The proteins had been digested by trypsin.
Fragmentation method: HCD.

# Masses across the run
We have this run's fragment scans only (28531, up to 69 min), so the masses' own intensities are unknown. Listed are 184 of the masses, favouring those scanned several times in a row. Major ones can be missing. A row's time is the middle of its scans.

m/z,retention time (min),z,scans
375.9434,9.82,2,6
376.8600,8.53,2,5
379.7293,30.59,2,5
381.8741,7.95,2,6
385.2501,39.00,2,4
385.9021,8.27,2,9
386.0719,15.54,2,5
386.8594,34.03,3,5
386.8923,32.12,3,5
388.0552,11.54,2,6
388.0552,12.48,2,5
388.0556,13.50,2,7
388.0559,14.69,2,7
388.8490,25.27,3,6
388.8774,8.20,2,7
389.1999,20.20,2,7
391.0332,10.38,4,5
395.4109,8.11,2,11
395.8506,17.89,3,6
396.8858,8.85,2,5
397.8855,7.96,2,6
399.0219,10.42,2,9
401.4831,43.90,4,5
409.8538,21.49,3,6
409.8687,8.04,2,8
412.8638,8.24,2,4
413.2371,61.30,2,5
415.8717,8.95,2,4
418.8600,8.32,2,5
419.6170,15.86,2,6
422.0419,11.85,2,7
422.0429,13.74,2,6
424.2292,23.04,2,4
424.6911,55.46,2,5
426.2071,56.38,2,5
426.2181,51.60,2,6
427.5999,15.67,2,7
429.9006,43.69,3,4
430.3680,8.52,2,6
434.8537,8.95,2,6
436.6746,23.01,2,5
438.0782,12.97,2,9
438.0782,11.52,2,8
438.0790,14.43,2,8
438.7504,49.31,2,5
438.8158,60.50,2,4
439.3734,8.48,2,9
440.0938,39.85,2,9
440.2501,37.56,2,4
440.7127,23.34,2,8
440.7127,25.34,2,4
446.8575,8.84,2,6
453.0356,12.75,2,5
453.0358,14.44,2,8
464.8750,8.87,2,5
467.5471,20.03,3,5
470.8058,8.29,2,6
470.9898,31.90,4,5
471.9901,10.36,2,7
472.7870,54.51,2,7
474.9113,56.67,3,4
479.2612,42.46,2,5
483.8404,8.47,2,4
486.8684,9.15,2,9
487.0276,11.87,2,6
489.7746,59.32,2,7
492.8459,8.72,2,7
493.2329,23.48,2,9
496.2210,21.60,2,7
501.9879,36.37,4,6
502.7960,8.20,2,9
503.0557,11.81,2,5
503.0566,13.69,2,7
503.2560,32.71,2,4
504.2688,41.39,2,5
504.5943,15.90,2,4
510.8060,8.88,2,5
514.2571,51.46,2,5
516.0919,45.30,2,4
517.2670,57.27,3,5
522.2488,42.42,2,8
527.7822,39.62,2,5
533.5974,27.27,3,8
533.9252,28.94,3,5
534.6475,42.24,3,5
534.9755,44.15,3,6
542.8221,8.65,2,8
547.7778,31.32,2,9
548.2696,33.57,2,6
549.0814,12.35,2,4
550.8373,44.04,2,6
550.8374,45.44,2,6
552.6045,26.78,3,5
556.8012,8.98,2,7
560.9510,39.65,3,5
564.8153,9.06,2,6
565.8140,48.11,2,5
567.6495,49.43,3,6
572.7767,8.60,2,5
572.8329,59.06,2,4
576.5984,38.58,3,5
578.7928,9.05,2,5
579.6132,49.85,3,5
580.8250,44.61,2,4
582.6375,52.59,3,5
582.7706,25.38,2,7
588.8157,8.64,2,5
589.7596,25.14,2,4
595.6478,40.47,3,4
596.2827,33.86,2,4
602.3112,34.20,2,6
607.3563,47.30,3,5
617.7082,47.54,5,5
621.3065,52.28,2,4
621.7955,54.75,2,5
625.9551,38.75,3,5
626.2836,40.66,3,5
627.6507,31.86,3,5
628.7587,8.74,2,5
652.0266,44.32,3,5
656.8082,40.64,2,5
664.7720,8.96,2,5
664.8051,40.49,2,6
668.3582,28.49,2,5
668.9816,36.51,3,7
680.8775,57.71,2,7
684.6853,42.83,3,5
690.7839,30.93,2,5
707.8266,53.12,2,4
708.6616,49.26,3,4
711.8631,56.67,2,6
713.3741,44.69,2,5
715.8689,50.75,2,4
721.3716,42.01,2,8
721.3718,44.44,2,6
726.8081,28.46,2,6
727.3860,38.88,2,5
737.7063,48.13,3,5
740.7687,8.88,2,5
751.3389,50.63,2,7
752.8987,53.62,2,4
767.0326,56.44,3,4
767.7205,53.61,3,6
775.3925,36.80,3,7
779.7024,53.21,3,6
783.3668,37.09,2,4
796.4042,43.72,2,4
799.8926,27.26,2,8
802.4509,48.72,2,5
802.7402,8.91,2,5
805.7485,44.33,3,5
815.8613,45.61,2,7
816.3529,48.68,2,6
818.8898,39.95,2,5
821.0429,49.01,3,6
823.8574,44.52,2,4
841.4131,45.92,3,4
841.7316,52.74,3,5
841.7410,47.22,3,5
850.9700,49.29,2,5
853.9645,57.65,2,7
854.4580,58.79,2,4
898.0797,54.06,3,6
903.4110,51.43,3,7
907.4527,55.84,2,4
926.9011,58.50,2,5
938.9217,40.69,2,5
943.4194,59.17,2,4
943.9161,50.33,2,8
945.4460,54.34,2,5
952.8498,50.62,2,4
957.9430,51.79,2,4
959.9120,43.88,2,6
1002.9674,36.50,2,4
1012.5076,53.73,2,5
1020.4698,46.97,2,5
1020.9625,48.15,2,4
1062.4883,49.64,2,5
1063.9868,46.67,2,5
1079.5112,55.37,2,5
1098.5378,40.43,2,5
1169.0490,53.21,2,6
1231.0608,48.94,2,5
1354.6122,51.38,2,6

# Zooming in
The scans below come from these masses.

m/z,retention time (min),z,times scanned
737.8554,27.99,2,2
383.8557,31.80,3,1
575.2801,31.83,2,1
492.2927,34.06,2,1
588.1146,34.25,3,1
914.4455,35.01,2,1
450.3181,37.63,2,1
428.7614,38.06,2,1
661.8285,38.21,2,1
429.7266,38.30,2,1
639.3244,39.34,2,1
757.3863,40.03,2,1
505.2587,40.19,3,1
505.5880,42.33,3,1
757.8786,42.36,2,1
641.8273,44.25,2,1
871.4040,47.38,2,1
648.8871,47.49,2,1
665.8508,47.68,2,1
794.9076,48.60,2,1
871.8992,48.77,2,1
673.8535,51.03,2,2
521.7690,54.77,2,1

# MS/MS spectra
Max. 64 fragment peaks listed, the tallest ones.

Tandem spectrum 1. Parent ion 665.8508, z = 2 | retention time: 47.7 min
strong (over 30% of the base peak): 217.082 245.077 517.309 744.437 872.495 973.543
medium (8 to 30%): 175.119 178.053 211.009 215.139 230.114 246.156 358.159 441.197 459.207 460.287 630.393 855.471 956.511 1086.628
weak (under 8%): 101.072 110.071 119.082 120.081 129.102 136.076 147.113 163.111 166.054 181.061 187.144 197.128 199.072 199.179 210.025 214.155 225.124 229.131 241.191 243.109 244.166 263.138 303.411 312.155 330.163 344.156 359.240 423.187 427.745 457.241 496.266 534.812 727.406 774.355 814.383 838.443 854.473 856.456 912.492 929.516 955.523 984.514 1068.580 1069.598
Ranking:
1. DELTQNLGTIAR, probability 99%
Annotation: 175.119 y1, 246.156 y2, 359.240 y3, 460.287 y4, 517.309 y5, 630.393 y6, 744.437 y7, 872.495 y8, 973.543 y9, 1086.628 y10, 245.077 b2, 358.159 b3, 459.207 b4, 229.131 y2-NH3, 727.406 y7-NH3, 855.471 y8-NH3, 427.745 y8-H2O 2+, 955.523 y9-H2O, 956.511 y9-NH3, 1069.598 y10-NH3, 534.812 y10-H2O 2+, 441.197 b4-H2O, 217.082 a2, 330.163 a3, 187.144 LT-CO internal, 197.128 LT-H2O internal, 215.139 LT internal, 230.114 TQ internal, 243.109 QN internal, 344.156 TQN internal, 457.241 LTQN internal, 101.072 immonium Q

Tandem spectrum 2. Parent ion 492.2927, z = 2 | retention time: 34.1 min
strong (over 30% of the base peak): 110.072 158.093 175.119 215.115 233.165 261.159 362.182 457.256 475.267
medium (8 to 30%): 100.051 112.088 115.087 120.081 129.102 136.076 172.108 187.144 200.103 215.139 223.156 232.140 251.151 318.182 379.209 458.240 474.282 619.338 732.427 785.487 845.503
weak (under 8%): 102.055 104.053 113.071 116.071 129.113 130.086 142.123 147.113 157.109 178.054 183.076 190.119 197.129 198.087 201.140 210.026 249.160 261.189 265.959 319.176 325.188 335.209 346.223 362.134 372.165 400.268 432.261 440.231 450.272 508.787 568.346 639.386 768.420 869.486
Ranking: unknown

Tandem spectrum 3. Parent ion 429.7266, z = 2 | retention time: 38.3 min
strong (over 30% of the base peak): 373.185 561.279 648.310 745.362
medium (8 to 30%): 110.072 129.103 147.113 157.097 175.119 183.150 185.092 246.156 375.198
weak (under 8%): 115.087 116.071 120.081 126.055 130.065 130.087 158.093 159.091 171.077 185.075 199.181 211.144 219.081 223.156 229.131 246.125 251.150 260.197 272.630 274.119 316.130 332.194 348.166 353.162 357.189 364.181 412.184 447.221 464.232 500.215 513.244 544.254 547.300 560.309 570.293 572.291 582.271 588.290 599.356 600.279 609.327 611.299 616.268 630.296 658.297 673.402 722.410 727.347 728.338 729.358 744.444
Ranking:
1. LPSWEAR, probability 99%
Annotation: 175.119 y1, 246.156 y2, 375.198 y3, 561.279 y4, 648.310 y5, 745.362 y6, 373.185 y6 2+, 211.144 b2, 158.093 y1-NH3, 229.131 y2-NH3, 357.189 y3-H2O, 544.254 y4-NH3, 272.630 y4-NH3 2+, 630.296 y5-H2O, 727.347 y6-H2O, 728.338 y6-NH3, 364.181 y6-H2O 2+, 183.150 a2, 157.097 PS-CO internal, 185.092 PS internal, 246.125 SW-CO internal, 274.119 SW internal, 316.130 WE internal, 500.215 PSWE internal, 159.091 immonium W

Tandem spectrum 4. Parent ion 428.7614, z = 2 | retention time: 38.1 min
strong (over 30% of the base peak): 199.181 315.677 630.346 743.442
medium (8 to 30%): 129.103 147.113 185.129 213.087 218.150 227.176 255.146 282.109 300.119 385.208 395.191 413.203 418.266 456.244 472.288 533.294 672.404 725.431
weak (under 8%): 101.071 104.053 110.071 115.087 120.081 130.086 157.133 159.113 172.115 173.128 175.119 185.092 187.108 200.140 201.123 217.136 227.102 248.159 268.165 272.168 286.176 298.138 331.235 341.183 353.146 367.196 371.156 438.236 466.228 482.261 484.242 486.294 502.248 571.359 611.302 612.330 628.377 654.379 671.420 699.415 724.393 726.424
Ranking:
1. LIPDSIAK, probability 99%
Annotation: 147.113 y1, 218.150 y2, 331.235 y3, 418.266 y4, 533.294 y5, 630.346 y6, 315.677 y6 2+, 227.176 b2, 129.103 y1-H2O, 130.086 y1-NH3, 200.140 y2-H2O, 201.123 y2-NH3, 612.330 y6-H2O, 199.181 a2, 157.133 IA-CO internal, 185.092 PD-CO internal, 185.129 IA internal, 213.087 PD internal, 282.109 PDS-H2O internal, 300.119 PDS internal, 413.203 IPDS internal, 484.242 PDSIA internal

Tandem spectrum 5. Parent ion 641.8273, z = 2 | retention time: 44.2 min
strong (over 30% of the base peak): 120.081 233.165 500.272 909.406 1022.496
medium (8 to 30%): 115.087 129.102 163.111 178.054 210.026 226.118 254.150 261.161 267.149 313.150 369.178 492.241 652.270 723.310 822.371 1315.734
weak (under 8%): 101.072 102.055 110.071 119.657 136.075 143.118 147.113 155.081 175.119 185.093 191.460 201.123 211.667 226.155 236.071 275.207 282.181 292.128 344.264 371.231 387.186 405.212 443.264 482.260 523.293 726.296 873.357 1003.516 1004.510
Ranking:
1. FILSVAC[Carbamidomethyl]SGNSK, probability 99%
Annotation: 147.113 y1, 405.212 y4, 492.241 y5, 652.270 y6, 723.310 y7, 822.371 y8, 909.406 y9, 1022.496 y10, 261.161 b2, 129.102 y1-H2O, 443.264 b4-H2O, 233.165 a2, 201.123 LS internal, 371.231 LSVA internal, 120.081 immonium F

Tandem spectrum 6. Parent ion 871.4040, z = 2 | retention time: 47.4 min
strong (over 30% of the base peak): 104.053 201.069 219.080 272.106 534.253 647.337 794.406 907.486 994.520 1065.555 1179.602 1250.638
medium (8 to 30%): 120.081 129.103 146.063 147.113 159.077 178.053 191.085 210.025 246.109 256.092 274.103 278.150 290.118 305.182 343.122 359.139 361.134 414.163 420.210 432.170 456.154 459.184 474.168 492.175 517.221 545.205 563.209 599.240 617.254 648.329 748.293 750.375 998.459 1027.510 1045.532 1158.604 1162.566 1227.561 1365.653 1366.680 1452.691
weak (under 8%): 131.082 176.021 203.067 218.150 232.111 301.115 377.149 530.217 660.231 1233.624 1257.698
Ranking:
1. MSASDANASIFLNDSAK, probability 99%
Annotation: 147.113 y1, 218.150 y2, 305.182 y3, 420.210 y4, 534.253 y5, 647.337 y6, 794.406 y7, 907.486 y8, 994.520 y9, 1065.555 y10, 1179.602 y11, 1250.638 y12, 1365.653 y13, 1452.691 y14, 219.080 b2, 290.118 b3, 377.149 b4, 492.175 b5, 563.209 b6, 748.293 b8, 129.103 y1-H2O, 517.221 y5-NH3, 1162.566 y11-NH3, 1233.624 y12-NH3, 201.069 b2-H2O, 272.106 b3-H2O, 359.139 b4-H2O, 474.168 b5-H2O, 545.205 b6-H2O, 660.231 b7-NH3, 191.085 a2, 131.082 SA-CO internal, 159.077 SA internal, 203.067 SD internal, 246.109 SAS internal, 256.092 ASD-H2O internal, 274.103 ASD internal, 301.115 DAN internal, 361.134 SASD internal, 104.053 immonium M, 120.081 immonium F
Likely interfering peptide: RYTEVTPPTLVQTQC[Carbamidomethyl]EGGSTLFK (3+), giving 750.375 b6, 998.459 y9, 1045.532 b9, 1227.561 y11

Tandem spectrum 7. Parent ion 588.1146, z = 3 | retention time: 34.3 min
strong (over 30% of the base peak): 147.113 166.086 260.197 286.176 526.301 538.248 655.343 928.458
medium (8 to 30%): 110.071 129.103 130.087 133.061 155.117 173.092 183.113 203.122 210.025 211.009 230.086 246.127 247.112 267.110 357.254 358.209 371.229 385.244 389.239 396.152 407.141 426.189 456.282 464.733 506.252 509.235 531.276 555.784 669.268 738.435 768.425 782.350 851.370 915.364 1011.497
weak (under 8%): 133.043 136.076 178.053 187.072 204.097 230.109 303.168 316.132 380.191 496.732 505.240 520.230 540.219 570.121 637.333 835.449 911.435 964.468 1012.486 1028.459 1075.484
Ranking: unknown
A peptide near this m/z would explain some peaks: VM[Oxidation]C[Carbamidomethyl]IEHEIK (2+), giving 147.113 y1, 247.112 b2, 260.197 y2, 389.239 y3, 407.141 b3, 526.301 y4, 655.343 y5, 768.425 y6, 915.364 b7, 928.458 y7, 1028.459 b8, 1075.484 y8

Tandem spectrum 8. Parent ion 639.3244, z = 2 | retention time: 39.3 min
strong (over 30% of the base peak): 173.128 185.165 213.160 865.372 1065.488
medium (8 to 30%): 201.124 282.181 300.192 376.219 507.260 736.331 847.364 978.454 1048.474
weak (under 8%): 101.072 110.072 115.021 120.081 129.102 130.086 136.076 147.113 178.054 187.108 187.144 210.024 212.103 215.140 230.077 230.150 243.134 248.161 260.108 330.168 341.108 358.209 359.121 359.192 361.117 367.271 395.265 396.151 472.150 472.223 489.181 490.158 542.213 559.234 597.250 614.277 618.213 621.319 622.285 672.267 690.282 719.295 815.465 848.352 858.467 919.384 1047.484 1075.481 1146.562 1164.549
Ranking:
1. LVSIENDMQTK, probability 99%
Annotation: 147.113 y1, 248.161 y2, 376.219 y3, 507.260 y4, 622.285 y5, 736.331 y6, 865.372 y7, 978.454 y8, 1065.488 y9, 1164.549 y10, 213.160 b2, 300.192 b3, 129.102 y1-H2O, 130.086 y1-NH3, 230.150 y2-H2O, 358.209 y3-H2O, 359.192 y3-NH3, 847.364 y7-H2O, 848.352 y7-NH3, 1047.484 y9-H2O, 282.181 b3-H2O, 395.265 b4-H2O, 185.165 a2, 173.128 SI-CO internal, 187.108 VS internal, 201.124 SI internal, 215.140 IE-CO internal, 230.077 ND internal, 243.134 IE internal, 260.108 MQ internal, 330.168 SIE internal, 341.108 END-H2O internal, 359.121 END internal, 361.117 NDM internal, 490.158 ENDM internal, 101.072 immonium Q

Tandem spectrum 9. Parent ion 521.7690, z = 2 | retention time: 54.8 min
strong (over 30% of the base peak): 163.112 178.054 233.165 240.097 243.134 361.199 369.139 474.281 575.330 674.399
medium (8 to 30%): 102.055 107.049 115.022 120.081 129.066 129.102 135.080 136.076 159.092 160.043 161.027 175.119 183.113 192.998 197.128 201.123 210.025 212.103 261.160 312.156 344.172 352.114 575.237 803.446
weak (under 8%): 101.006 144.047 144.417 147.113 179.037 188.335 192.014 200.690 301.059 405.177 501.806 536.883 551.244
Ranking:
1. [Gln->pyro-Glu]-QQEVTLWR, probability 99%
Annotation: 175.119 y1, 361.199 y2, 474.281 y3, 575.330 y4, 674.399 y5, 803.446 y6, 240.097 b2, 369.139 b3, 344.172 y2-NH3, 352.114 b3-NH3, 551.244 b5-H2O, 212.103 a2, 183.113 VT-H2O internal, 201.123 VT internal, 102.055 immonium E, 159.092 immonium W

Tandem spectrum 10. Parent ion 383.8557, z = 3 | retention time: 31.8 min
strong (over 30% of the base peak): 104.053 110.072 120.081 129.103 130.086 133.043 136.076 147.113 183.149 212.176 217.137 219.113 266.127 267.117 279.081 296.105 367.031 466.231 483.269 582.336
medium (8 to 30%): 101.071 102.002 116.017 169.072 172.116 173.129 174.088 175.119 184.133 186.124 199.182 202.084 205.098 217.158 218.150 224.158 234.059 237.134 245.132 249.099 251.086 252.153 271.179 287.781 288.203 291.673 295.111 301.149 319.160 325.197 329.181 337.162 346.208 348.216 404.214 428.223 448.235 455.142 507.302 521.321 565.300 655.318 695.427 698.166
Ranking:
1. C[Carbamidomethyl]YMLVHQAK, probability 99%
Annotation: 147.113 y1, 218.150 y2, 346.208 y3, 483.269 y4, 582.336 y5, 291.673 y5 2+, 695.427 y6, 348.216 y6 2+, 455.142 b3, 129.103 y1-H2O, 130.086 y1-NH3, 329.181 y3-NH3, 133.043 a1, 296.105 a2, 337.162 HQA internal, 101.071 immonium Q, 104.053 immonium M, 110.072 immonium H, 136.076 immonium Y

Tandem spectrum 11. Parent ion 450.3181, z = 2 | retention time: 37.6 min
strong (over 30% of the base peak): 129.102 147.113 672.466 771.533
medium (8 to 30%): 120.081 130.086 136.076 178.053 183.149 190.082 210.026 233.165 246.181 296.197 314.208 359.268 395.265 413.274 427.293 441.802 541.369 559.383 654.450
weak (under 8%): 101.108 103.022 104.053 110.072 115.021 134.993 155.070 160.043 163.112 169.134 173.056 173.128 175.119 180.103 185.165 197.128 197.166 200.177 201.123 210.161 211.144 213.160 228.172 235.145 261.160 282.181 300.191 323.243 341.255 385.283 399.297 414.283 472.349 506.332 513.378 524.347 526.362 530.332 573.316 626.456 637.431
Ranking:
1. KVLSLIVK, probability 99%
Annotation: 147.113 y1, 246.181 y2, 359.268 y3, 472.349 y4, 559.383 y5, 672.466 y6, 771.533 y7, 228.172 b2, 341.255 b3, 541.369 b5, 654.450 b6, 129.102 y1-H2O, 130.086 y1-NH3, 210.161 b2-H2O, 211.144 b2-NH3, 323.243 b3-H2O, 524.347 b5-NH3, 637.431 b6-NH3, 101.108 a1, 200.177 a2, 513.378 a5, 626.456 a6, 441.802 parent-NH3 2+, 282.181 VLS-H2O internal, 296.197 LSL-H2O internal, 300.191 VLS internal, 314.208 LSL internal, 413.274 VLSL internal, 427.293 LSLI internal

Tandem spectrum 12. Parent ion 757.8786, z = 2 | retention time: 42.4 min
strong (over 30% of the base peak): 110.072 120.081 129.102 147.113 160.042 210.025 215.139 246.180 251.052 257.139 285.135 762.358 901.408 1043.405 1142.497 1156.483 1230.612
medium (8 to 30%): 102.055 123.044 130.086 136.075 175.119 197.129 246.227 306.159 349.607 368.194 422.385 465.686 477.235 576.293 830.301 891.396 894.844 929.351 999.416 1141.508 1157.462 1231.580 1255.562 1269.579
Ranking:
1. HFEN[Deamidated]EDGVNIIVK, probability 75%
2. HFENEDGVN[Deamidated]IIVK, probability 15%
The site of the modification is ambiguous.
Annotation for the leading candidate: 147.113 y1, 246.180 y2, 1230.612 y11, 285.135 b2, 830.301 b7, 929.351 b8, 1043.405 b9, 1156.483 b10, 1269.579 b11, 129.102 y1-H2O, 130.086 y1-NH3, 257.139 a2, 102.055 immonium E, 110.072 immonium H, 120.081 immonium F

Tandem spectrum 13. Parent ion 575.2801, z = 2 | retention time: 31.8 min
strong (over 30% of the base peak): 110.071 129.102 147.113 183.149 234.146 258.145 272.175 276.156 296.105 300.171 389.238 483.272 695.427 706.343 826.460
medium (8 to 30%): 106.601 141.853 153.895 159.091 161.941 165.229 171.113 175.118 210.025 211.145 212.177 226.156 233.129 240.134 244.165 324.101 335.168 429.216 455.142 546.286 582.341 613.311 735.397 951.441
The same neutral mass as scan 10, at another charge and at about the same time. Recurring here: that scan's b3, y1, y4, y5 and y6.
Ranking:
1. C[Carbamidomethyl]YMLVHQAK, probability 99%
Annotation: 147.113 y1, 483.272 y4, 582.341 y5, 695.427 y6, 826.460 y7, 324.101 b2, 455.142 b3, 129.102 y1-H2O, 296.105 a2, 110.071 immonium H

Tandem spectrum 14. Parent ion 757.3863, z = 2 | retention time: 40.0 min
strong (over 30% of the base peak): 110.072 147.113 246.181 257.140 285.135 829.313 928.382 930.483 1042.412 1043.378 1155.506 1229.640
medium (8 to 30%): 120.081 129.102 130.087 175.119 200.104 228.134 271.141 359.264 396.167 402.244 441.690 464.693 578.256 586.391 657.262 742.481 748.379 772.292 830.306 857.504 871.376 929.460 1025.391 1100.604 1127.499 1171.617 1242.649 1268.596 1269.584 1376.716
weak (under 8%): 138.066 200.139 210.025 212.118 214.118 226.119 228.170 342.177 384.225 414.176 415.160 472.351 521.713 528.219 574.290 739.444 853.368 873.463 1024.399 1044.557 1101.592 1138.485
Ranking:
1. HFENEDGVNIIVK, probability 99%
Annotation: 147.113 y1, 246.181 y2, 359.264 y3, 472.351 y4, 586.391 y5, 742.481 y7, 857.504 y8, 1100.604 y10, 1229.640 y11, 1376.716 y12, 285.135 b2, 414.176 b3, 528.219 b4, 657.262 b5, 772.292 b6, 829.313 b7, 415.160 b7 2+, 928.382 b8, 464.693 b8 2+, 1042.412 b9, 521.713 b9 2+, 1155.506 b10, 578.256 b10 2+, 1268.596 b11, 129.102 y1-H2O, 130.087 y1-NH3, 228.170 y2-H2O, 396.167 b3-H2O, 1024.399 b9-H2O, 1025.391 b9-NH3, 1138.485 b10-NH3, 257.140 a2, 748.379 parent-H2O 2+, 200.139 NI-CO internal, 214.118 VN internal, 228.134 NI internal, 384.225 GVNI internal, 110.072 immonium H, 120.081 immonium F
Likely interfering peptide: AGAAAQLGGQLGDVQR (2+), giving 175.119 y1, 200.104 b3, 271.141 b4, 342.177 b5, 402.244 y3, 574.290 y5

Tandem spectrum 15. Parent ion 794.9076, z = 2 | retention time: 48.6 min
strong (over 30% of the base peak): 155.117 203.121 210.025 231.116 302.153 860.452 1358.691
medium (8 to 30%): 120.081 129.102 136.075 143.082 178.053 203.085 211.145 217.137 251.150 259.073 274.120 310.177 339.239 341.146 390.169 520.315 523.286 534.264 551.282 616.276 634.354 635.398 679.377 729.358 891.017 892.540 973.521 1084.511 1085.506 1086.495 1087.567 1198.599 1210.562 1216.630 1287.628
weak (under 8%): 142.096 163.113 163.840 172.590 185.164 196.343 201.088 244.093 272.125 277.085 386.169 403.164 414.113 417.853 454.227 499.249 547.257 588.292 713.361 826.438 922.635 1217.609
Ranking:
1. VMAAENIPENPLKY, probability 99%
Annotation: 310.177 y2, 520.315 y4, 634.354 y5, 860.452 y7, 1087.567 y9, 1216.630 y10, 1358.691 y12, 231.116 b2, 302.153 b3, 616.276 b6, 729.358 b7, 1198.599 y10-H2O, 203.121 a2, 143.082 AA internal, 201.088 AE internal, 203.085 MA internal, 211.145 IP internal, 244.093 EN internal, 272.125 AAE internal, 274.120 MAA internal, 339.239 PLK internal, 341.146 PEN internal, 386.169 AAEN internal, 403.164 MAAE internal, 454.227 ENIP internal, 551.282 PENPL internal, 679.377 PENPLK internal, 136.075 immonium Y

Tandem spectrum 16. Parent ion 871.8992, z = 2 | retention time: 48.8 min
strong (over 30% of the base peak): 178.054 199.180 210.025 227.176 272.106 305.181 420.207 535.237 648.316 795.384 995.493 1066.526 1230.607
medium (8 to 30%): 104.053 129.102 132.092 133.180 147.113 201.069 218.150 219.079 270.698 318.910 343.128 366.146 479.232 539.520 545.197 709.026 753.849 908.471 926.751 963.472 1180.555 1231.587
Relative to scan 6, this peptide measures about 0.99 Da heavier. Recurring here: that scan's b2, y1, y2, y3 and y4. Shifted by that mass: that scan's y5 to 535.237, y6 to 648.316, y7 to 795.384, y8 to 908.471, y9 to 995.493.
Ranking:
1. MSASDANASIFLN[Deamidated]DSAK, probability 99%
Annotation: 147.113 y1, 218.150 y2, 305.181 y3, 420.207 y4, 535.237 y5, 648.316 y6, 795.384 y7, 908.471 y8, 995.493 y9, 1066.526 y10, 219.079 b2, 129.102 y1-H2O, 753.849 y15-H2O 2+, 201.069 b2-H2O, 272.106 b3-H2O, 545.197 b6-H2O, 104.053 immonium M

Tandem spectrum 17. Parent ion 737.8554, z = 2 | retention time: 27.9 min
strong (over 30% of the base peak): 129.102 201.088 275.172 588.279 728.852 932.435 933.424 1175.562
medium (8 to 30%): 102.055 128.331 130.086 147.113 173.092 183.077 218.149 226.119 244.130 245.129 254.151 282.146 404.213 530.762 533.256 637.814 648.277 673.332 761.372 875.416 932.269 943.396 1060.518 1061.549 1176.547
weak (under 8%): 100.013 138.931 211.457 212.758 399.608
Ranking:
1. EAVDKGNLDEEGAK, probability 99%
Annotation: 147.113 y1, 218.149 y2, 275.172 y3, 404.213 y4, 533.256 y5, 648.277 y6, 761.372 y7, 875.416 y8, 932.435 y9, 1060.518 y10, 530.762 y10 2+, 1175.562 y11, 588.279 y11 2+, 637.814 y12 2+, 673.332 y13 2+, 201.088 b2, 129.102 y1-H2O, 130.086 y1-NH3, 183.077 b2-H2O, 282.146 b3-H2O, 102.055 a1, 173.092 a2, 728.852 parent-H2O 2+, 244.130 DK internal

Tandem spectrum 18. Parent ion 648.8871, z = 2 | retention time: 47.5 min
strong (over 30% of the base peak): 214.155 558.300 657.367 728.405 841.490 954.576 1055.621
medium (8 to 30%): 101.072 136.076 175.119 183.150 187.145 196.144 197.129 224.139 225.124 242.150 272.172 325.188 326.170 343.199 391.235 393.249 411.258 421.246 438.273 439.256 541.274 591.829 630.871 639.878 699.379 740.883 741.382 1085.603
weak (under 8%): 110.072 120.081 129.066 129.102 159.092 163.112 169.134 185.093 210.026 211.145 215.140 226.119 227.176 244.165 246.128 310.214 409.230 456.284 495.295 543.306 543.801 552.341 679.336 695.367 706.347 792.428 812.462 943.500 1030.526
Ranking:
1. QLTIIAVPQASR, probability 99%
Annotation: 175.119 y1, 558.300 y5, 657.367 y6, 728.405 y7, 841.490 y8, 421.246 y8 2+, 954.576 y9, 1055.621 y10, 242.150 b2, 343.199 b3, 456.284 b4, 541.274 y5-NH3, 224.139 b2-H2O, 225.124 b2-NH3, 325.188 b3-H2O, 326.170 b3-NH3, 438.273 b4-H2O, 439.256 b4-NH3, 552.341 b5-NH3, 101.072 a1, 214.155 a2, 639.878 parent-H2O 2+, 169.134 VP-CO internal, 187.145 LT-CO internal, 197.129 VP internal, 215.140 LT internal, 226.119 PQ internal, 227.176 II internal

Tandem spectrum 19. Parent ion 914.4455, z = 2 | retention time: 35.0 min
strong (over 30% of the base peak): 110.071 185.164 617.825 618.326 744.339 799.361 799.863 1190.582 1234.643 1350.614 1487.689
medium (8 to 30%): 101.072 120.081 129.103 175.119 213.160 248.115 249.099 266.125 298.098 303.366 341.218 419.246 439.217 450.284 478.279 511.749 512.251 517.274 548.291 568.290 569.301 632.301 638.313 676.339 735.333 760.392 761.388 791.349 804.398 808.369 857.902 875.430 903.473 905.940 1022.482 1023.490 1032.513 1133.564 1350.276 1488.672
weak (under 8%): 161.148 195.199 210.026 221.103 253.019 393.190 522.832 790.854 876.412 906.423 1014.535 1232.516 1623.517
Ranking:
1. IVQHC[Carbamidomethyl]GTEVQQEMLR, probability 99%
Annotation: 175.119 y1, 419.246 y3, 548.291 y4, 676.339 y5, 804.398 y6, 903.473 y7, 1032.513 y8, 1133.564 y9, 1190.582 y10, 1350.614 y11, 1487.689 y12, 744.339 y12 2+, 808.369 y13 2+, 857.902 y14 2+, 213.160 b2, 341.218 b3, 478.279 b4, 638.313 b5, 735.333 y12-H2O 2+, 799.361 y13-H2O 2+, 799.863 y13-NH3 2+, 632.301 b11-NH3 2+, 185.164 a2, 450.284 a4, 905.940 parent-NH3 2+, 266.125 QH internal, 298.098 HC[Carbamidomethyl] internal, 101.072 immonium Q, 110.071 immonium H

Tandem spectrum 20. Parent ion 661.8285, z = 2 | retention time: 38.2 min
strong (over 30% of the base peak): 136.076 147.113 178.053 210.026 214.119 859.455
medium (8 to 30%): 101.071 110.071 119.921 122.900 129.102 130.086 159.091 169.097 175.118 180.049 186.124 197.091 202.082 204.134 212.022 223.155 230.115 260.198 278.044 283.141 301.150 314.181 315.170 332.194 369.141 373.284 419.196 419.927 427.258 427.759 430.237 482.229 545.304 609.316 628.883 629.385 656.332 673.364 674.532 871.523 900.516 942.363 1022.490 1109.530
Ranking:
1. VNSYWQNVQGK, probability 99%
Annotation: 147.113 y1, 204.134 y2, 332.194 y3, 545.304 y5, 673.364 y6, 1109.530 y9, 214.119 b2, 301.150 b3, 129.102 y1-H2O, 130.086 y1-NH3, 314.181 y3-H2O, 315.170 y3-NH3, 656.332 y6-NH3, 197.091 b2-NH3, 283.141 b3-H2O, 186.124 a2, 202.082 NS internal, 101.071 immonium Q, 136.076 immonium Y, 159.091 immonium W

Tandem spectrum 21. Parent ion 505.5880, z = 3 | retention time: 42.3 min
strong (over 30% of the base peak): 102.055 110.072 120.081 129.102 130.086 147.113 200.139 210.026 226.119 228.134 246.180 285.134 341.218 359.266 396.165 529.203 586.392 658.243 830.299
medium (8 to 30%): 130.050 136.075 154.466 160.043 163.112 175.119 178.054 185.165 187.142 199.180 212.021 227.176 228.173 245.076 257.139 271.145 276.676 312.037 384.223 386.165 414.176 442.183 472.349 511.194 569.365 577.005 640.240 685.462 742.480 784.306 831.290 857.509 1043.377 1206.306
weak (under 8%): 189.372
Relative to scan 14, the neutral mass is about 0.98 Da heavier. Recurring here: scan 14's b3, y1, y2, y3, y4, y5, y7 and y8. Shifted by that mass: scan 14's b4 to 529.203, b5 to 658.243, b7 to 830.299.
Ranking:
1. HFEN[Deamidated]EDGVNIIVK, probability 99%
Annotation: 147.113 y1, 246.180 y2, 359.266 y3, 472.349 y4, 586.392 y5, 685.462 y6, 742.480 y7, 857.509 y8, 285.134 b2, 414.176 b3, 529.203 b4, 658.243 b5, 830.299 b7, 129.102 y1-H2O, 130.086 y1-NH3, 569.365 y5-NH3, 396.165 b3-H2O, 511.194 b4-H2O, 640.240 b5-H2O, 257.139 a2, 199.180 II-CO internal, 200.139 NI-CO internal, 227.176 II internal, 228.134 NI internal, 245.076 EN[Deamidated] internal, 341.218 NII internal, 384.223 GVNI internal, 386.165 DGVN internal, 102.055 immonium E, 110.072 immonium H, 120.081 immonium F

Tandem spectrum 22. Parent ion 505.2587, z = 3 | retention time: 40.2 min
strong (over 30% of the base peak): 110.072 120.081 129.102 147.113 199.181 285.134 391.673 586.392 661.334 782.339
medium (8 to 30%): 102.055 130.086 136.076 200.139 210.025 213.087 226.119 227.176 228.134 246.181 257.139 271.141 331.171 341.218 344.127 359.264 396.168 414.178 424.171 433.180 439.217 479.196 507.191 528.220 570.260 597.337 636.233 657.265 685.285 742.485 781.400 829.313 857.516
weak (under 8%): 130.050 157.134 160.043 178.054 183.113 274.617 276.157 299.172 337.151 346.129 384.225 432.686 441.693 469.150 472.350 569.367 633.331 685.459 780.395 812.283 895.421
The same neutral mass as scan 14, at another charge and at about the same time. Recurring here: that scan's b7, y1, y2, y3, y4, y5, y7 and y8.
Ranking:
1. HFENEDGVNIIVK, probability 99%
Annotation: 147.113 y1, 246.181 y2, 359.264 y3, 472.350 y4, 586.392 y5, 685.459 y6, 742.485 y7, 857.516 y8, 285.134 b2, 414.178 b3, 528.220 b4, 657.265 b5, 829.313 b7, 129.102 y1-H2O, 130.086 y1-NH3, 569.367 y5-NH3, 396.168 b3-H2O, 812.283 b7-NH3, 257.139 a2, 271.141 GVN internal, 341.218 NII internal, 384.225 GVNI internal, 102.055 immonium E, 110.072 immonium H, 120.081 immonium F

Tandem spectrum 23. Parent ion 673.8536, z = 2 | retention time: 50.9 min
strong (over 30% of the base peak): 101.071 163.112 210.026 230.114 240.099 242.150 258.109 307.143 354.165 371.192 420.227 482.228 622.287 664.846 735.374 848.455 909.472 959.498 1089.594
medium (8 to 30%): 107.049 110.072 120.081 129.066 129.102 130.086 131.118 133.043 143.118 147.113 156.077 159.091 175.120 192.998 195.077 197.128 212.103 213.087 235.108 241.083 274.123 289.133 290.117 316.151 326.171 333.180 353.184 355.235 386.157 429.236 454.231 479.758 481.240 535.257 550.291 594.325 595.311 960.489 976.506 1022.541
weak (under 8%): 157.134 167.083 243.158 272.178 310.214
Ranking:
1. QELQLISDLC[Carbamidomethyl]K, probability 99%
Annotation: 147.113 y1, 307.143 y2, 420.227 y3, 535.257 y4, 622.287 y5, 735.374 y6, 848.455 y7, 976.506 y8, 1089.594 y9, 258.109 b2, 371.192 b3, 129.102 y1-H2O, 130.086 y1-NH3, 289.133 y2-H2O, 290.117 y2-NH3, 479.758 y8-H2O 2+, 240.099 b2-H2O, 241.083 b2-NH3, 353.184 b3-H2O, 354.165 b3-NH3, 481.240 b4-H2O, 482.228 b4-NH3, 594.325 b5-H2O, 595.311 b5-NH3, 909.472 b8-H2O, 101.071 a1, 230.114 a2, 664.846 parent-H2O 2+, 242.150 LQ internal, 274.123 LC[Carbamidomethyl] internal, 316.151 ISD internal, 355.235 LQL internal, 429.236 LISD internal, 133.043 immonium C(cam)

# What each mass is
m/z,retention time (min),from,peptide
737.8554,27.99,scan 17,EAVDKGNLDEEGAK
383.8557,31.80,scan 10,C[Carbamidomethyl]YMLVHQAK
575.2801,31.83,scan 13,C[Carbamidomethyl]YMLVHQAK
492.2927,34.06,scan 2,unknown
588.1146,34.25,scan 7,unknown
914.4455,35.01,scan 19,IVQHC[Carbamidomethyl]GTEVQQEMLR
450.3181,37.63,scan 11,KVLSLIVK
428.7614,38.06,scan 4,LIPDSIAK
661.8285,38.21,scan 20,VNSYWQNVQGK
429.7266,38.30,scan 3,LPSWEAR
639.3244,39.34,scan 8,LVSIENDMQTK
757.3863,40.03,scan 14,HFENEDGVNIIVK
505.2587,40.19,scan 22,HFENEDGVNIIVK
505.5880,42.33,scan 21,HFEN[Deamidated]EDGVNIIVK
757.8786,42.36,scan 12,HFEN[Deamidated]EDGVNIIVK (site uncertain)
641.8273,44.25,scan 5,FILSVAC[Carbamidomethyl]SGNSK
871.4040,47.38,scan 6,MSASDANASIFLNDSAK
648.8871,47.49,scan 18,QLTIIAVPQASR
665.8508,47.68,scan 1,DELTQNLGTIAR
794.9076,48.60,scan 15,VMAAENIPENPLKY
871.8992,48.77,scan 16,MSASDANASIFLN[Deamidated]DSAK
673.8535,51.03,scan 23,QELQLISDLC[Carbamidomethyl]K
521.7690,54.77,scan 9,[Gln->pyro-Glu]-QQEVTLWR